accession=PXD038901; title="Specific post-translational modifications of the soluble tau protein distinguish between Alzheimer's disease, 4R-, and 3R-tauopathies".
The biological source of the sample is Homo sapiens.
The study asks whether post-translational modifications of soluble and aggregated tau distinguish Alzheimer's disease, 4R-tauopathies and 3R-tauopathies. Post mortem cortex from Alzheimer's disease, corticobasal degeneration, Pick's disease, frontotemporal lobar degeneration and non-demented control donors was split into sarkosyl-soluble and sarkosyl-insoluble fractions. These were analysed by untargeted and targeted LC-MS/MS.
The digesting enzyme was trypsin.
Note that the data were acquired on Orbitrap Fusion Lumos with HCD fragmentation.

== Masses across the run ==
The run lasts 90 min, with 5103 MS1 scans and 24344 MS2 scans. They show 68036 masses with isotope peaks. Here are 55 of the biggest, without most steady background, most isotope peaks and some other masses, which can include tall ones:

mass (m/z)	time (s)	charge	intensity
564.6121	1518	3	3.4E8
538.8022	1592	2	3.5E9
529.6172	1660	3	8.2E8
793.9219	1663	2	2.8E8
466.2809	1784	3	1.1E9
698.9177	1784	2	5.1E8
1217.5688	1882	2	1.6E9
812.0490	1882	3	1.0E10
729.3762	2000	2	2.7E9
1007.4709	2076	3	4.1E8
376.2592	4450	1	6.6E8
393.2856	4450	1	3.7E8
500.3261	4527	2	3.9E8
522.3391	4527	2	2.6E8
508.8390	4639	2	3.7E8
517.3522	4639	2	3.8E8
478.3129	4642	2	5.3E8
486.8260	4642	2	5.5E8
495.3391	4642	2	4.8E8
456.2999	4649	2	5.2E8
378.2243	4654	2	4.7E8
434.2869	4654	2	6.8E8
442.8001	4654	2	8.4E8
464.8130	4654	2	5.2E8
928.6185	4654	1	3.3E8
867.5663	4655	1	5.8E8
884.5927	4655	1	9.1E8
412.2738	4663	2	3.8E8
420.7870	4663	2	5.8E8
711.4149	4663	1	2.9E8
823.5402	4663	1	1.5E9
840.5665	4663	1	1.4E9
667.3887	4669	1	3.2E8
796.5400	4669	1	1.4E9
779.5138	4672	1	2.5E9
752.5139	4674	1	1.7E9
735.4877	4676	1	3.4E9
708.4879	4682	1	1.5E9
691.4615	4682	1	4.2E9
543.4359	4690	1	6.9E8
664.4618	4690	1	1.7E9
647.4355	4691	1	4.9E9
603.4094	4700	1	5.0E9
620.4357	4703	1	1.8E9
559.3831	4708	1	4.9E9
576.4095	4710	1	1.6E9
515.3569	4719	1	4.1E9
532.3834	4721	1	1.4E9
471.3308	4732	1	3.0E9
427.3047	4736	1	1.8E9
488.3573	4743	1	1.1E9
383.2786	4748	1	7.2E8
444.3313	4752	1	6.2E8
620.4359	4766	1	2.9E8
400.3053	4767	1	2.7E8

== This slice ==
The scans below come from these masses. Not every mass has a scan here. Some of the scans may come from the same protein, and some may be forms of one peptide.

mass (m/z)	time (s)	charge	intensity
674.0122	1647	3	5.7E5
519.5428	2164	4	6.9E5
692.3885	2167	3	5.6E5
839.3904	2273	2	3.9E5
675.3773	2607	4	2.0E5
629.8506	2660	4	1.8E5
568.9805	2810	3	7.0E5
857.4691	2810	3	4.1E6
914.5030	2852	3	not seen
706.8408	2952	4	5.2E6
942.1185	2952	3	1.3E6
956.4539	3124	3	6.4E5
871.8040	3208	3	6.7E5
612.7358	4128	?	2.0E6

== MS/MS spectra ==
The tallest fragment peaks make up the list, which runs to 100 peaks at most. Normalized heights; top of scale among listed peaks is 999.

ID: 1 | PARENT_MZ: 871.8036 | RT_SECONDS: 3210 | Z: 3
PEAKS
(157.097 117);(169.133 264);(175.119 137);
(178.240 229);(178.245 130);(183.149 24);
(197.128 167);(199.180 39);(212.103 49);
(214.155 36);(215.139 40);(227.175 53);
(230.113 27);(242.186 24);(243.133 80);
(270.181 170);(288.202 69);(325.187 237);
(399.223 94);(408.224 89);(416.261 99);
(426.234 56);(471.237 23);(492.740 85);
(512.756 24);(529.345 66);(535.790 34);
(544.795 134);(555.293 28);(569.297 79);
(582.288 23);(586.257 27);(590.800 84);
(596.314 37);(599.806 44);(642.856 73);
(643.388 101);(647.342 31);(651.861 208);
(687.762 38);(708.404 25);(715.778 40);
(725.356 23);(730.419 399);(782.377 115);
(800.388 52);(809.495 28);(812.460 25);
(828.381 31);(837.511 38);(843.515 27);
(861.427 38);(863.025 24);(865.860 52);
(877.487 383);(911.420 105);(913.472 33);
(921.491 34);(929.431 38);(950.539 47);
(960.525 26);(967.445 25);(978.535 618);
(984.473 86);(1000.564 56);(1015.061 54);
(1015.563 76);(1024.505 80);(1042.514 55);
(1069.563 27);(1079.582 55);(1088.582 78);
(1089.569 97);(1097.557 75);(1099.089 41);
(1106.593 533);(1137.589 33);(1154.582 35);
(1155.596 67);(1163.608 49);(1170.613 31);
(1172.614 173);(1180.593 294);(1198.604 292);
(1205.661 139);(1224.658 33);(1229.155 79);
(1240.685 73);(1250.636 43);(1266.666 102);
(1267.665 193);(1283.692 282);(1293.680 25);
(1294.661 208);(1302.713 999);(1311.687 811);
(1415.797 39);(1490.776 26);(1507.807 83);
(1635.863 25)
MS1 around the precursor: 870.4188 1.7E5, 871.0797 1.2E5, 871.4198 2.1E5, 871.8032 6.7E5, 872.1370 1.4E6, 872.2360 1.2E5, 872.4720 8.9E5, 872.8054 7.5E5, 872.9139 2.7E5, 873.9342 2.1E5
Peak identities: y1 +R = 175.119, y2 +I = 288.202, y3 +Q = 416.261, y4 +L = 529.345, y5 +N = 643.388, y6 +S = 730.419, y7 +F = 877.487, y8 +T = 978.535, y9 +Q = 1106.593, y10 +V = 1205.661, y11 +P = 1302.713, y11^2 = 651.861, y12 +I = 1415.797, y12^2 = 708.404, y16^2 = 950.539, y17^2 +E = 1015.061, y18^2 +E = 1079.582, y20^2 +EG = 1172.614, y21^2 +L = 1229.155, b1 +[Carbamyl]-L = 157.097, b2 +L = 270.181, b3 +E = 399.223, b8 = 984.473, b8^2 = 492.740, b9 +I = 1097.557, b10 +T = 1198.604, b10^2 = 599.806, b11 +I = 1311.687, b13 +PV = 1507.807, b14 +Q = 1635.863, b20^2 = 1163.608, y8-18 = 960.525, y9-18 = 1088.582, y9-17 = 1089.569, y9-18^2 = 544.795, y11-18^2 = 642.856, y19-18^2 = 1099.089, b8-17 = 967.445, b10-18 = 1180.593, b10-18^2 = 590.800, b11-18 = 1293.680, b11-17 = 1294.661, b11-18^2 = 647.342, b13-17 = 1490.776, a2 = 242.186, a9 = 1069.563, a10 = 1170.613, a11 = 1283.692, PV-28 internal = 169.133, PV internal = 197.128, QT-18 internal = 212.103, IT internal = 215.139, QT internal = 230.113, LE internal = 243.133, PVQ internal = 325.187, PVQT internal = 426.234, y17^2+i = 1015.563
First choice: [Carbamyl]-LLEGEENRITIPVQTFSNLQIR - 0.85
Source protein: Glial fibrillary acidic protein (GFAP, P14136)

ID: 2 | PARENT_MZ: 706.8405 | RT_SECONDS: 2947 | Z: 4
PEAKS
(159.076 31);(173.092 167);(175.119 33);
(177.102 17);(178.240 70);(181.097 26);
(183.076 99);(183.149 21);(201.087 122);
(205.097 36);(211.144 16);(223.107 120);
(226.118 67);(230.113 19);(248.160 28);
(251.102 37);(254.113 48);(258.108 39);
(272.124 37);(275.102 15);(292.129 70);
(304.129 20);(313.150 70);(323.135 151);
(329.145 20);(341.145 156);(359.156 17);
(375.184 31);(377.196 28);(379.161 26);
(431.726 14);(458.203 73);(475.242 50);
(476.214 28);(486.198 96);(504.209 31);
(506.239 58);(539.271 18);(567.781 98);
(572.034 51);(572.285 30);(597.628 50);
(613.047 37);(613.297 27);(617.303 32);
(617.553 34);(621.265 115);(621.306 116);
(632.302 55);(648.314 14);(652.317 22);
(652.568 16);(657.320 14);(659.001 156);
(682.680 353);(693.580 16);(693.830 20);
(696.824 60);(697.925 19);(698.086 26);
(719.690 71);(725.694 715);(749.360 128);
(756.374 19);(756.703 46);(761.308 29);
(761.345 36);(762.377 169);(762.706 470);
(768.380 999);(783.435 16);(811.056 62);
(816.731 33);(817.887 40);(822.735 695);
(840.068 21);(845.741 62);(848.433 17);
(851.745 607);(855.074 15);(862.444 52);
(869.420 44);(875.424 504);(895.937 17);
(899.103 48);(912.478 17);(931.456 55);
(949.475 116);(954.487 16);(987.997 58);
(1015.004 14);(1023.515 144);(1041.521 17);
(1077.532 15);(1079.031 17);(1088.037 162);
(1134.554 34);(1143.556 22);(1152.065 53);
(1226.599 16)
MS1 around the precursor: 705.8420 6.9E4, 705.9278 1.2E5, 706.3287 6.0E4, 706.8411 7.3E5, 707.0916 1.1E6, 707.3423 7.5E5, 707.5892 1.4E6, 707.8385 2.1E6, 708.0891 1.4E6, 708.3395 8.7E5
Peak identities: y1 +R = 175.119, y3 +MA = 377.196, y4 +E = 506.239, y5 +D = 621.265, y6 +K = 749.360, y6^2 = 375.184, y7 +L = 862.444, y7^2 = 431.726, y8 +S = 949.475, y8^2 = 475.242, y9 +Q = 1077.532, y9^2 = 539.271, y10 +G = 1134.554, y10^2 = 567.781, y11^2 +E = 632.302, y12^2 +E = 696.824, y13^2 +E = 761.345, y14^2 +L = 817.887, y15^2 +R = 895.937, y15^3 = 597.628, y16^2 +A = 931.456, y16^3 = 621.306, y17^2 +L = 987.997, y17^3 = 659.001, y18^2 +A = 1023.515, y18^3 = 682.680, y19^2 +E = 1088.037, y19^3 = 725.694, y20^2 +Q = 1152.065, y20^3 = 768.380, y21^3 +Y = 822.735, y22^3 +S = 851.745, y23^3 +A = 875.424, y24^3 +A = 899.103, b2 +EA = 201.087, b3 +A = 272.124, b4 +S = 359.156, y18-17^2 = 1015.004, y19-18^2 = 1079.031, y20-17^2 = 1143.556, b2-18 = 183.076, b3-18 = 254.113, b4-18 = 341.145, b5-18 = 504.209, b7-18 = 761.308, a2 = 173.092, AS internal = 159.076, SY-28 internal = 223.107, AAS internal = 230.113, SY internal = 251.102, QE internal = 258.108, YQ internal = 292.129, QEA internal = 329.145, SYQ internal = 379.161
First choice: EAASYQEALARLEEEGQSLKDEMAR - 0.99
Source protein: Glial fibrillary acidic protein (GFAP, P14136)

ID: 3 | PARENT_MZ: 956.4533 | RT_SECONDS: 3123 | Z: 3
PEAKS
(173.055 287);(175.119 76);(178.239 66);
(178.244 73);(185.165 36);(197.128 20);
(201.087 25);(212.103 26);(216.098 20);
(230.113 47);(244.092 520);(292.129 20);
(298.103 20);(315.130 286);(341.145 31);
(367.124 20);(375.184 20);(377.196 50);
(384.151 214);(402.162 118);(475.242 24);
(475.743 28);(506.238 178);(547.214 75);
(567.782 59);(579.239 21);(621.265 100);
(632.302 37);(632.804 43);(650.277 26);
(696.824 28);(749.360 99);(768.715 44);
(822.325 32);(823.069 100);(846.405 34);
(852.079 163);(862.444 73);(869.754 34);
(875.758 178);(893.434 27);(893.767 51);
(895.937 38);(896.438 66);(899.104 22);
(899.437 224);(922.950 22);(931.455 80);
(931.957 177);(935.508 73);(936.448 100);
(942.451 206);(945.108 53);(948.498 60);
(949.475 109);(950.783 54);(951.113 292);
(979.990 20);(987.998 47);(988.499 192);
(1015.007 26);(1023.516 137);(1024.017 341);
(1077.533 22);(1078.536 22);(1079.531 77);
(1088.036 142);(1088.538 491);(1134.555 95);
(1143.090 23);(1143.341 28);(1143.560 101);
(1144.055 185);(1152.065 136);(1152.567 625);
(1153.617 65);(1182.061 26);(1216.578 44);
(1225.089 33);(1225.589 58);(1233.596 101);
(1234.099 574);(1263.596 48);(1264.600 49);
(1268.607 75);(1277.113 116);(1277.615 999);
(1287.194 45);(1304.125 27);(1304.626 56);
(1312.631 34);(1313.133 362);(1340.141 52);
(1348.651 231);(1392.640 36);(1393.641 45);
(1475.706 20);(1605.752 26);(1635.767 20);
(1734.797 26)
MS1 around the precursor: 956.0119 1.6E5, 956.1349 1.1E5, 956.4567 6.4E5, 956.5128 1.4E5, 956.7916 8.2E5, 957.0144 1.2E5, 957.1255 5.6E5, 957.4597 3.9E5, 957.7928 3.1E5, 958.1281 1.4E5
Compared with scan 2, the neutral mass is about 43.01 Da heavier. Recurring here: that scan's y12^2, y15^2, y16^2, y17^2, y18^2, y19^2, y20^2 and y24^3. Moved by the same mass: scan 2's b2 to 244.092, b3 to 315.130, b4 to 402.162.
Peak identities: y1 +R = 175.119, y3 +MA = 377.196, y4 +E = 506.238, y5 +D = 621.265, y6 +K = 749.360, y6^2 = 375.184, y7 +L = 862.444, y8 +S = 949.475, y8^2 = 475.242, y9 +Q = 1077.533, y10 +G = 1134.555, y10^2 = 567.782, y11 +E = 1263.596, y11^2 = 632.302, y12 +E = 1392.640, y12^2 = 696.824, y15^2 +RLE = 895.937, y16^2 +A = 931.455, y17^2 +L = 987.998, y18^2 +A = 1023.516, y19^2 +E = 1088.036, y20^2 +Q = 1152.065, y22^2 +SY = 1277.113, y23^2 +A = 1312.631, y24^3 +A = 899.104, b1 +[Carbamyl]-E = 173.055, b2 +A = 244.092, b3 +A = 315.130, b4 +S = 402.162, b7 +YQE = 822.325, b13 = 1475.706, y16-17^2 = 922.950, y18-17^2 = 1015.007, y19-17^2 = 1079.531, y20-17^2 = 1143.560, y21-17^2 = 1225.089, y22-17^2 = 1268.607, y23-17^2 = 1304.125, b4-18 = 384.151, b5-18 = 547.214, a2 = 216.098, parent-17^3 = 950.783, AAS-18 internal = 212.103, AAS internal = 230.113, y8^2+i = 475.743, y11^2+i = 632.804, y15^2+i = 896.438, y16^2+i = 931.957, y9+i = 1078.536, y20-17^2+i = 1144.055, y21-17^2+i = 1225.589, y11+i = 1264.600, y23-17^2+i = 1304.626, y12+i = 1393.641
First choice: [Carbamyl]-EAASYQEALARLEEEGQSLKDEMAR - 0.90
Source protein: Glial fibrillary acidic protein (GFAP, P14136)

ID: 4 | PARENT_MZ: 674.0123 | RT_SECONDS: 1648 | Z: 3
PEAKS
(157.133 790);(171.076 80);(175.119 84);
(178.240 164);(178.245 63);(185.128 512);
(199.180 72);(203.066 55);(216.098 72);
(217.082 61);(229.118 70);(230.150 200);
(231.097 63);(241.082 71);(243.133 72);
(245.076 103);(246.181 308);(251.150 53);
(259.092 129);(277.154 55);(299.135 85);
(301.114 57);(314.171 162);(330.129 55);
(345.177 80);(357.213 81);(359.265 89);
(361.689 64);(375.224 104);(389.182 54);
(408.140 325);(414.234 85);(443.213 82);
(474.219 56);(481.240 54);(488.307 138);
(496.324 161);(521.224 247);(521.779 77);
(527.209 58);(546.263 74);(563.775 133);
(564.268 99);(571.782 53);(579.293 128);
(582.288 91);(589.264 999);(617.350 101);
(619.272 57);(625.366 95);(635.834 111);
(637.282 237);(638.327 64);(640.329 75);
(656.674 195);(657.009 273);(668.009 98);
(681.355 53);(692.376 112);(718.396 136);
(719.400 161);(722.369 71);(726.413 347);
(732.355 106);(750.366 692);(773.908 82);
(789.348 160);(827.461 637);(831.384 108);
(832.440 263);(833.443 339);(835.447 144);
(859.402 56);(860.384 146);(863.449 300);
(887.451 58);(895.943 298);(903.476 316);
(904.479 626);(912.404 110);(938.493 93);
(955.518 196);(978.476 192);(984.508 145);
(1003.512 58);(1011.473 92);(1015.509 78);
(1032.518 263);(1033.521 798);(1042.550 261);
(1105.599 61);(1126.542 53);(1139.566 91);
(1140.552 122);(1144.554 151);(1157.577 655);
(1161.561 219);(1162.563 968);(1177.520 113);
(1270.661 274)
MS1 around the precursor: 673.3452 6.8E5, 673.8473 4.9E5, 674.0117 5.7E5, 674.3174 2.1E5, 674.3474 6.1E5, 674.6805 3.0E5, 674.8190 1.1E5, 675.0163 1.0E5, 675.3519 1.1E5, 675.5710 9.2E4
Peak identities: y2 +VK = 246.181, y3 +I = 359.265, y4 +H = 496.324, y5 +E = 625.366, y6 +T = 726.413, y7 +T = 827.461, y7^2 = 414.234, y8 +Q = 955.518, y9 +S = 1042.550, y9^2 = 521.779, b2 +TK = 230.150, b3 +D = 345.177, b4 +E = 474.219, b5 +Y = 637.282, b6 +L = 750.366, b7 +I = 863.449, y8-17 = 938.493, y10-17 = 1139.566, b5-18 = 619.272, b6-18 = 732.355, a6 = 722.369, parent-17^3 = 668.009, DEY internal = 408.140, TEHI internal = 481.240, DEYL internal = 521.224
First choice: TKDEYLINSQTTEHIVK selected as M+1 - 0.90
Source protein: Isoleucine--tRNA ligase, mitochondrial (IARS2, Q9NSE4)
Likely interfering peptide: ALEEANTELEVK [z=2] - b2 = 185.128, b3 = 314.171, y3 = 375.224, b4 = 443.213, y4 = 488.307, y5 = 617.350, y6 = 718.396, y7 = 832.440, y8 = 903.476, y9 = 1032.518, y10 = 1161.561

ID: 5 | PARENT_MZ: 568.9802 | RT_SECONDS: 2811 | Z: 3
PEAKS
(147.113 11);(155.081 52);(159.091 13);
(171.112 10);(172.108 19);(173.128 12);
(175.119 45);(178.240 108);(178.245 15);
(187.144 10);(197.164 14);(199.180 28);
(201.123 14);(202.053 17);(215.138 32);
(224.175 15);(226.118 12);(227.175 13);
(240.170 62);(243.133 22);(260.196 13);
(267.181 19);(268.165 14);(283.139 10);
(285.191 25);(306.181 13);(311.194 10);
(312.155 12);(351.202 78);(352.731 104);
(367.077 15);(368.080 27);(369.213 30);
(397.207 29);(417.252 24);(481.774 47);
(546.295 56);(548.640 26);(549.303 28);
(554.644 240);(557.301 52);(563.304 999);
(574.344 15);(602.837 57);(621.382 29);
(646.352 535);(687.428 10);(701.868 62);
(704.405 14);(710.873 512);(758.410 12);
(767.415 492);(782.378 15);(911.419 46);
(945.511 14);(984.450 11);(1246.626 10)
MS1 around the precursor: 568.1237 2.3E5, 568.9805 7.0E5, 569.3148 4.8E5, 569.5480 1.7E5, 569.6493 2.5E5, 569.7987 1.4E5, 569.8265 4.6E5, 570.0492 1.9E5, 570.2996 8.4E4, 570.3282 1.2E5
Peak identities: y1 +R = 175.119, y5^2 = 352.731, y6^2 +E = 417.252, y7^2 +E = 481.774, y8^2 +E = 546.295, y9^2 +L = 602.837, y10^2 +S = 646.352, y11^2 +E = 710.873, y12^2 +I = 767.415, b1 +[Carbamyl]-K = 172.108, b2 +I = 285.191, y4-17 = 574.344, y5-17 = 687.428, y7-17 = 945.511, y11-18^2 = 701.868, y12-18^2 = 758.410, b2-18 = 267.181, b2-17 = 268.165, b3-17 = 397.207, b8-17 = 984.450, parent-17^3 = 563.304, SL-28 internal = 173.128, SL internal = 201.123, IE-28 internal = 215.138, IE internal = 243.133
First choice: [Carbamyl]-KIESLEEEIRFLR - 0.85
Source protein: Glial fibrillary acidic protein (GFAP, P14136)

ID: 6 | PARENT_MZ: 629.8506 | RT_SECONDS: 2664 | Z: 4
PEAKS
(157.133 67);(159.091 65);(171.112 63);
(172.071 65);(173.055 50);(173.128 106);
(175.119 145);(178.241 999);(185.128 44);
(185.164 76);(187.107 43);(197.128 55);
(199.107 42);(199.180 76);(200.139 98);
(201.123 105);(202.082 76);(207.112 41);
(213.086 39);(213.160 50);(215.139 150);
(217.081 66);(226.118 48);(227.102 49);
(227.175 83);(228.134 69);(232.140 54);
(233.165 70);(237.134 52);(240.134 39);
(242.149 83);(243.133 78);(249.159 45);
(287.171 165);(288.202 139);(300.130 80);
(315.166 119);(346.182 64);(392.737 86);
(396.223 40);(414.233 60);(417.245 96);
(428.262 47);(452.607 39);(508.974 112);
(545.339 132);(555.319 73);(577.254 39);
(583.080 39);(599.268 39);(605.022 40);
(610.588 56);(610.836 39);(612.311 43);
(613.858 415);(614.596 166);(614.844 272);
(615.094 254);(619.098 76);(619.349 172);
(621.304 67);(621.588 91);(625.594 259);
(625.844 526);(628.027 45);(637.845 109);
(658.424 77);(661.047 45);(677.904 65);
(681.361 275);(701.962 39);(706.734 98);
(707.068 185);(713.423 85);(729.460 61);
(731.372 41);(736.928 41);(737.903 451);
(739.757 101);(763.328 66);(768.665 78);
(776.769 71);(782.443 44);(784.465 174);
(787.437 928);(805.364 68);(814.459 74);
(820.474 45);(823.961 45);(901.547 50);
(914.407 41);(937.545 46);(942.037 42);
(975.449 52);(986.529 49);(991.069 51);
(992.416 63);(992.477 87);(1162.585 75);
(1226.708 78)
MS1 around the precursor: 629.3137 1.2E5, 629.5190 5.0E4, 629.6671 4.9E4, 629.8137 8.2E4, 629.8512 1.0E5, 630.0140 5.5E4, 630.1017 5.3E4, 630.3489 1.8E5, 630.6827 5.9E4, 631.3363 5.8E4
Peak identities: y1 +R = 175.119, y2 +I = 288.202, y3 +E = 417.245, y4 +K = 545.339, y5 +L = 658.424, y6 +A = 729.460, y8 +TA = 901.547, y11 +PDL = 1226.708, y11^2 = 613.858, y12^2 +K = 677.904, y13^2 +A = 713.423, y14^3 +V = 508.974, y15^2 +D = 820.474, y17^3 +EL = 628.027, y18^2 +V = 991.069, y18^3 = 661.047, y19^3 +H = 706.734, y20^3 +V = 739.757, y21^3 +Q = 782.443, b1 +[Carbamyl]-Q = 172.071, b2 +Q = 300.130, b8 = 992.477, b10 +VA = 1162.585, b18^2 = 986.529, b8-17 = 975.449, parent-17^4 = 625.594, DVAK internal = 414.233, parent-17^4+i = 625.844, y19^3+i = 707.068
First choice: [Carbamyl]-QQVHVELDVAKPDLTAALKEIR - 0.85
Source protein: Glial fibrillary acidic protein (GFAP, P14136)

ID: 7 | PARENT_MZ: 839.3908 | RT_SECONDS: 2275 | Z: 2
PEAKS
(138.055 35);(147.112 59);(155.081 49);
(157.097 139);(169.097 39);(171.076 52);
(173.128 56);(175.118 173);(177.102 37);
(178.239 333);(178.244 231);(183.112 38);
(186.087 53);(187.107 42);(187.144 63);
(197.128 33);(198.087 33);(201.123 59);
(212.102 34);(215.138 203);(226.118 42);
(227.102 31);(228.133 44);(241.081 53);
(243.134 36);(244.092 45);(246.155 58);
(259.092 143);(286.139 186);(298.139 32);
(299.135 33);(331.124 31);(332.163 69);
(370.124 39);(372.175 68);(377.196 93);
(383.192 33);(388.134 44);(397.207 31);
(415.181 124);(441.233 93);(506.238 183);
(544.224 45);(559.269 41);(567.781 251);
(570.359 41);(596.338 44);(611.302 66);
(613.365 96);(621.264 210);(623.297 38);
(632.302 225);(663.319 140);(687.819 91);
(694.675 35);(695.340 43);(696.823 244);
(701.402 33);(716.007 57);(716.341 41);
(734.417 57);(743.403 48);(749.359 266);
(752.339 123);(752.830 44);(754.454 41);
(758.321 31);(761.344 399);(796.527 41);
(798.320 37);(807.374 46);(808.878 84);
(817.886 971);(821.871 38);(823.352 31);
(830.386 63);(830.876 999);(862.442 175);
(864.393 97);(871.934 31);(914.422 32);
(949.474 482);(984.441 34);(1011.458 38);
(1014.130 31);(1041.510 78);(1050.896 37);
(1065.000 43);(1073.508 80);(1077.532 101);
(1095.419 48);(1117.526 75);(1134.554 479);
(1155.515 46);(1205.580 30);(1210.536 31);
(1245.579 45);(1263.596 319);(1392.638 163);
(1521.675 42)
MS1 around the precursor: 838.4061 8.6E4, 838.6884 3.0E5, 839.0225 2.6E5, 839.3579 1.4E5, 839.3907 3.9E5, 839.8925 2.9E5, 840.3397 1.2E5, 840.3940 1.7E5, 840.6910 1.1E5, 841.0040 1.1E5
Relative to scan 3, the neutral mass is about 1189.57 Da lighter. Shared peaks include that scan's y8, y9, y10, y10^2, y11, y11^2, y12 and y12^2. Shifted by that mass: scan 3's b13 to 286.139 (b2 here).
Peak identities: y1 +R = 175.118, y2 +A = 246.155, y3 +M = 377.196, y4 +E = 506.238, y5 +D = 621.264, y6 +K = 749.359, y7 +L = 862.442, y8 +S = 949.474, y9 +Q = 1077.532, y10 +G = 1134.554, y10^2 = 567.781, y11 +E = 1263.596, y11^2 = 632.302, y12 +E = 1392.638, y12^2 = 696.823, y13 +E = 1521.675, y13^2 = 761.344, b1 +[Carbamyl]-L = 157.097, b2 +E = 286.139, b3 +E = 415.181, b4 +E = 544.224, b13^2 = 752.339, y10-17 = 1117.526, y10-17^2 = 559.269, y11-18 = 1245.579, y11-18^2 = 623.297, y12-18^2 = 687.819, y13-17^2 = 752.830, b7-18 = 798.320, b10-17 = 1155.515, parent-18^2 = 830.386, parent-17^2 = 830.876, SL-28 internal = 173.128, SL-18 internal = 183.112, GQ internal = 186.087, SL internal = 201.123, EE-18 internal = 241.081, EE internal = 259.092, EEE-18 internal = 370.124, EEE internal = 388.134
First choice: [Carbamyl]-LEEEGQSLKDEMAR - 0.85
Source protein: Glial fibrillary acidic protein (GFAP, P14136)

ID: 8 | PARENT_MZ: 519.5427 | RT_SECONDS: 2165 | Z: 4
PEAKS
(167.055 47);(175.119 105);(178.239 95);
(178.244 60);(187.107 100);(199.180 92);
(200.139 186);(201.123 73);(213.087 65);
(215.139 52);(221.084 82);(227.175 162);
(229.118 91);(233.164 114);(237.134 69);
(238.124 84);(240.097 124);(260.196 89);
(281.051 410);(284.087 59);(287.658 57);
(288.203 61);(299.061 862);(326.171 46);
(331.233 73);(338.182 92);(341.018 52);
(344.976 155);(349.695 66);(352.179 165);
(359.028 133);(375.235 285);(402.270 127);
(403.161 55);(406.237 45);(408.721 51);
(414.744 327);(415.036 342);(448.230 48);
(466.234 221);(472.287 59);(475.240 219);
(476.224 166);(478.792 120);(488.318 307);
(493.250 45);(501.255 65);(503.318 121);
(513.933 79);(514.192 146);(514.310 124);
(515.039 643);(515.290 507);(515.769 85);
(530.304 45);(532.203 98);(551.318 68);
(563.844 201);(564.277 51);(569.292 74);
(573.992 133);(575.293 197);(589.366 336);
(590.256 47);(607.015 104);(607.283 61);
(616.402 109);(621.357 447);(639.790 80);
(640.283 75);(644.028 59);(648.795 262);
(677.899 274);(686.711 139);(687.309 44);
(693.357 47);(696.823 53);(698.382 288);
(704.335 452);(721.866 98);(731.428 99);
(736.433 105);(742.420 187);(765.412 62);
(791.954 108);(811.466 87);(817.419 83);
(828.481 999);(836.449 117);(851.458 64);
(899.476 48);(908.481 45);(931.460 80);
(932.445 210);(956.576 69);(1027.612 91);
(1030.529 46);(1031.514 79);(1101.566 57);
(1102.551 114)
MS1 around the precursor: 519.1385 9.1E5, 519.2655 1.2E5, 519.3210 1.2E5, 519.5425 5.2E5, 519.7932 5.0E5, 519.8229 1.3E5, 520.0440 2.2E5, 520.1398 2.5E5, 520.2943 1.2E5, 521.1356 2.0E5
Peak identities: y2 +LK = 260.196, y3 +A = 331.233, y4 +A = 402.270, y5 +T = 503.318, y6 +L = 616.402, y7 +D = 731.428, y8 +P = 828.481, y8^2 = 414.744, y9 +K = 956.576, y9^2 = 478.792, y10 +A = 1027.612, y10^2 = 514.310, y11^2 +V = 563.844, y12^2 +D = 621.357, y13^2 +L = 677.899, y14^2 +E = 742.420, y15^2 +V = 791.954, y16^3 +H = 573.992, y17^3 +V = 607.015, b4 = 493.250, b8^2 = 475.240, b17^2 = 908.481, b2-17 = 240.097, b3-18 = 338.182, b4-17 = 476.224, b4-18^2 = 238.124, b5-17 = 575.293, b5-18^2 = 287.658, b6-17 = 704.335, b6-18^2 = 352.179, b7-17 = 817.419, b7-18^2 = 408.721, b8-18 = 931.460, b8-17 = 932.445, b8-18^2 = 466.234, b9-18 = 1030.529, b9-17 = 1031.514, b9-18^2 = 515.769, b10-18 = 1101.566, b10-17 = 1102.551, b13-17^2 = 721.866, b17-18^2 = 899.476, parent-18^4 = 515.039, parent-17^4 = 515.290, AK internal = 200.139, VE-28 internal = 201.123, PD internal = 213.087, LT internal = 215.139, VE internal = 229.118, VH internal = 237.134, PDL internal = 326.171, PDLTAA internal = 569.292
First choice: QQVHVELDVAKPDLTAALK - 0.99
Source protein: Glial fibrillary acidic protein (GFAP, P14136)

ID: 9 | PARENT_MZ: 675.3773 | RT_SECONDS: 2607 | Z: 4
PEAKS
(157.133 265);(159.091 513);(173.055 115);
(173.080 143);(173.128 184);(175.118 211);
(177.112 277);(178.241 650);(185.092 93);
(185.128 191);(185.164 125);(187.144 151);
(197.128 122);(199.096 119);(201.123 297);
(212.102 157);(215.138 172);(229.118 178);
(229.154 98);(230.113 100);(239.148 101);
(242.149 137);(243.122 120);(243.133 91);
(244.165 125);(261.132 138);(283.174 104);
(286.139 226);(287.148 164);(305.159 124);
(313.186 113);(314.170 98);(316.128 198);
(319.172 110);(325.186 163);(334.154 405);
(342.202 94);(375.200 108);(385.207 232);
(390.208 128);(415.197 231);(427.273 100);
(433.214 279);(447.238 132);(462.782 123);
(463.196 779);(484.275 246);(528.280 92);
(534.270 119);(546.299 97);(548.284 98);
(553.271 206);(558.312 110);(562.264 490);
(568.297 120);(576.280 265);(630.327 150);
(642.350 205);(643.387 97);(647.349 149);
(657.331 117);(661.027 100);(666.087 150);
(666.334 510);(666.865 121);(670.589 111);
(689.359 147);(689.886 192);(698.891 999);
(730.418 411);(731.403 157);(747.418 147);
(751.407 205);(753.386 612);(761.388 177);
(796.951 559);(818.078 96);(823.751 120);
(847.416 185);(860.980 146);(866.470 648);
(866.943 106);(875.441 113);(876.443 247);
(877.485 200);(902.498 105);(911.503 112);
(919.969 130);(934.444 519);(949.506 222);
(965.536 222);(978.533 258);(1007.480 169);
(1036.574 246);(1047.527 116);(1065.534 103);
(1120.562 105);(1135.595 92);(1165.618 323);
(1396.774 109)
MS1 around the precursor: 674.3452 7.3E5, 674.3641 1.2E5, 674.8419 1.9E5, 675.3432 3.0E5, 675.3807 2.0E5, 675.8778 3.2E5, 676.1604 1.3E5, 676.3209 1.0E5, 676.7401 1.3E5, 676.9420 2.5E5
Relative to scan 1, the neutral mass is about 85.09 Da heavier. Shared peaks include scan 1's y1, y5, y6, y7 and y8. Shifted by that mass, divided by the ion's charge: that scan's b10^2 to 642.350 (b11^2 here), b11 to 1396.774 (b12 here).
Peak identities: y1 +R = 175.118, y5 = 643.387, y6 +S = 730.418, y7 +F = 877.485, y8 +T = 978.533, b11^2 = 642.350, b12 +I = 1396.774, b12^2 = 698.891, b13^2 +P = 747.418, b14^2 +V = 796.951, b15^2 +Q = 860.980, b16^2 +T = 911.503, b10-17 = 1165.618, b12-18^2 = 689.886, b16-18^2 = 902.498
First choice: KLLEGEENRITIPVQTFSNLQIR - 0.90
Source protein: Glial fibrillary acidic protein (GFAP, P14136)

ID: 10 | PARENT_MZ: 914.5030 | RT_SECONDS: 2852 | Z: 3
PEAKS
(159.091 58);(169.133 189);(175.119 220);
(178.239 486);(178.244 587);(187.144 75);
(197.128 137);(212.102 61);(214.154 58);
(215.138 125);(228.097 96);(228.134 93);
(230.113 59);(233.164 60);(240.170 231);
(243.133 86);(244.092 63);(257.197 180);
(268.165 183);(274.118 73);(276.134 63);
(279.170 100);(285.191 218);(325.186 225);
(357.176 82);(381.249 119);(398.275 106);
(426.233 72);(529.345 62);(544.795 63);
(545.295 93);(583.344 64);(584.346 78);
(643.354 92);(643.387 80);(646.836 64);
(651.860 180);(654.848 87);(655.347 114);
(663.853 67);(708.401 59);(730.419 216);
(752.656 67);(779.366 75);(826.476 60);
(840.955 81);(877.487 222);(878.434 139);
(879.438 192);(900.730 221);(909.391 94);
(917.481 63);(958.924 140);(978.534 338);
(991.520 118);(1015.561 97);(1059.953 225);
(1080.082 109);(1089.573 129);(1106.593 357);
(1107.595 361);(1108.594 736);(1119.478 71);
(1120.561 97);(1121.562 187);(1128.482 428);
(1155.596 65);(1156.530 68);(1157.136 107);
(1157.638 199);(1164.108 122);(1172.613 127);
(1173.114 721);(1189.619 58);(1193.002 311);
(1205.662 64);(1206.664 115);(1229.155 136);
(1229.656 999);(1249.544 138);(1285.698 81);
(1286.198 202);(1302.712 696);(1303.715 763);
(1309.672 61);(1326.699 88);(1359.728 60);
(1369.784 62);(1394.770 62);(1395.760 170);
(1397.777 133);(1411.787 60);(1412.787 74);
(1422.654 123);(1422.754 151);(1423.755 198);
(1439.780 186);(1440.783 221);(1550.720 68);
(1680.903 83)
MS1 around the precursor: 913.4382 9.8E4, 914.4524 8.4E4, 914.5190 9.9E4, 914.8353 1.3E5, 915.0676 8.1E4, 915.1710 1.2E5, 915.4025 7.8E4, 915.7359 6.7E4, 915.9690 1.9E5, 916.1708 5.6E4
Relative to scan 9, this peptide measures about 43.01 Da heavier. The peaks in common include that scan's y1, y5, y6, y7 and y8. Shifted by that mass, divided by the ion's charge: that scan's b11^2 to 663.853, b12 to 1439.780.
Peak identities: y1 +R = 175.119, y4 +LQI = 529.345, y5 +N = 643.387, y6 +S = 730.419, y7 +F = 877.487, y8 +T = 978.534, y9 +Q = 1106.593, y10 +V = 1205.662, y11 +P = 1302.712, y11^2 = 651.860, y12^2 +I = 708.401, y20^2 = 1172.613, y21^2 +L = 1229.155, y22^2 +L = 1285.698, b2 +[Carbamyl]-KL = 285.191, b3 +L = 398.275, b11 = 1326.699, b11^2 = 663.853, b12 +I = 1439.780, y9-17 = 1089.573, y9-18^2 = 544.795, y12-18 = 1397.777, y20-17^2 = 1164.108, b2-17 = 268.165, b3-17 = 381.249, b11-17 = 1309.672, b11-18^2 = 654.848, b12-17 = 1422.754, a2 = 257.197, a12 = 1411.787, PVQ internal = 325.186, PVQT internal = 426.233, b11-18^2+i = 655.347, y9+i = 1107.595, y22^2+i = 1286.198, y11+i = 1303.715, a12+i = 1412.787, b12-17+i = 1423.755, b12+i = 1440.783
First choice: [Carbamyl]-KLLEGEENRITIPVQTFSNLQIR - 0.55; K[Carbamyl]LLEGEENRITIPVQTFSNLQIR - 0.35
These differ only in where the modification sits.
Source protein: Glial fibrillary acidic protein (GFAP, P14136)

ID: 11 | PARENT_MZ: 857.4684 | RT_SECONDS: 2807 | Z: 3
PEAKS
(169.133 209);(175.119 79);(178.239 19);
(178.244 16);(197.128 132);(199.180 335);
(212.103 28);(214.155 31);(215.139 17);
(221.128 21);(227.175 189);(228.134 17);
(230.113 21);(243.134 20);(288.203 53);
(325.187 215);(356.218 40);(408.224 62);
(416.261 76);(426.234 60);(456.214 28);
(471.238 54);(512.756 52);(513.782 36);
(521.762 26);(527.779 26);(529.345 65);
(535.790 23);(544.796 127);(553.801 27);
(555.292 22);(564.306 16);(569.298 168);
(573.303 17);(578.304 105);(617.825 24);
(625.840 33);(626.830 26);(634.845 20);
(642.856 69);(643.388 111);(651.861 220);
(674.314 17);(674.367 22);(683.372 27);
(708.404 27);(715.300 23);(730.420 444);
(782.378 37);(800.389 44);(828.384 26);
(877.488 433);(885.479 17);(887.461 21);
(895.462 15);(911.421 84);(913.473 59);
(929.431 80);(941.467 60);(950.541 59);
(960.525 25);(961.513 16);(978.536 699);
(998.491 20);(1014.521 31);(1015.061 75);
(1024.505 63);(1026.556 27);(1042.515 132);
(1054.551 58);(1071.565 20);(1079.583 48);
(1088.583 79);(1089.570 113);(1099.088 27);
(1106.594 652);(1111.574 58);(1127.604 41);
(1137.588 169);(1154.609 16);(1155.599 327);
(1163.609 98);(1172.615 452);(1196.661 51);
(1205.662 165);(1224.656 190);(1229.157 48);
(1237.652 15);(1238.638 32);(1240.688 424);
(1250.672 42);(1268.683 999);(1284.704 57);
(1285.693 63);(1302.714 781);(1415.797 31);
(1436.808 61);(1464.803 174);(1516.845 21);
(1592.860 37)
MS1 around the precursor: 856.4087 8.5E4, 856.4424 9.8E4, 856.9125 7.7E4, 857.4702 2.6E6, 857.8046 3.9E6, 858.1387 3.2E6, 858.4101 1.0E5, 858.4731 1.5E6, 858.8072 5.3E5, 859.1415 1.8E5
Relative to scan 1, this peptide measures about 43.01 Da lighter. The peaks in common include scan 1's y11^2, y12, y12^2, y16^2, y17^2, y18^2, y20^2 and y21^2. Moved by the same mass, divided by the ion's charge: scan 1's b2 to 227.175, b3 to 356.218, b8 to 941.467, b8^2 to 471.238, b9 to 1054.551.
Peak identities: y1 +R = 175.119, y2 +I = 288.203, y3 +Q = 416.261, y4 +L = 529.345, y5 +N = 643.388, y6 +S = 730.420, y7 +F = 877.488, y8 +T = 978.536, y9 +Q = 1106.594, y9^2 = 553.801, y10 +V = 1205.662, y11 +P = 1302.714, y11^2 = 651.861, y12 +I = 1415.797, y12^2 = 708.404, y13 +T = 1516.845, y16^2 +NRI = 950.541, y17^2 +E = 1015.061, y18^2 +E = 1079.583, y20^2 +EG = 1172.615, y21^2 +L = 1229.157, b2 +LL = 227.175, b3 +E = 356.218, b8 = 941.467, b8^2 = 471.238, b9 +I = 1054.551, b9^2 = 527.779, b10 +T = 1155.599, b10^2 = 578.304, b11 +I = 1268.683, b11^2 = 634.845, b12^2 +P = 683.372, b13 +V = 1464.803, b14 +Q = 1592.860, y8-18 = 960.525, y8-17 = 961.513, y9-18 = 1088.583, y9-17 = 1089.570, y9-18^2 = 544.796, y11-18 = 1284.704, y11-17 = 1285.693, y11-18^2 = 642.856, y19-18^2 = 1099.088, y20-18^2 = 1163.609, b10-18 = 1137.588, b10-18^2 = 569.298, b11-18 = 1250.672, b11-18^2 = 625.840, b12-18^2 = 674.367, a2 = 199.180, a8 = 913.473, a9 = 1026.556, a10 = 1127.604, a11 = 1240.688, a13 = 1436.808, PV-28 internal = 169.133, PV internal = 197.128, QT-18 internal = 212.103, IT internal = 215.139, VQ internal = 228.134, QT internal = 230.113, LE internal = 243.134, PVQ internal = 325.187, PVQT internal = 426.234, PVQTF internal = 573.303
First choice: LLEGEENRITIPVQTFSNLQIR - 0.99
Source protein: Glial fibrillary acidic protein (GFAP, P14136)

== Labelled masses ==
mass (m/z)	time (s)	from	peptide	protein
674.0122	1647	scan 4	TKDEYLINSQTTEHIVK selected as M+1	IARS2
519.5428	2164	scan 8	QQVHVELDVAKPDLTAALK	GFAP
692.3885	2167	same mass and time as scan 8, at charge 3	QQVHVELDVAKPDLTAALK	GFAP
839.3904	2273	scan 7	[Carbamyl]-LEEEGQSLKDEMAR	GFAP
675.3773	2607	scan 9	KLLEGEENRITIPVQTFSNLQIR	GFAP
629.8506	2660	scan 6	[Carbamyl]-QQVHVELDVAKPDLTAALKEIR	GFAP
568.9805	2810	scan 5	[Carbamyl]-KIESLEEEIRFLR	GFAP
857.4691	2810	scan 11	LLEGEENRITIPVQTFSNLQIR	GFAP
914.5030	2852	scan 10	[Carbamyl]-KLLEGEENRITIPVQTFSNLQIR (site uncertain)	GFAP
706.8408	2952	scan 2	EAASYQEALARLEEEGQSLKDEMAR	GFAP
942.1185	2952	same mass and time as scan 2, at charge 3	EAASYQEALARLEEEGQSLKDEMAR	GFAP
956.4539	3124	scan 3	[Carbamyl]-EAASYQEALARLEEEGQSLKDEMAR	GFAP
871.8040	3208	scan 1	[Carbamyl]-LLEGEENRITIPVQTFSNLQIR	GFAP
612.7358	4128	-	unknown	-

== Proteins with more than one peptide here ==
- Scans 1, 2, 3, 5, 6, 7, 8, 9, 10 and 11: 7 peptides of Glial fibrillary acidic protein (GFAP, P14136). These scans cover residues 189-201, 218-239, 320-344 and 368-390 of its 432 residues.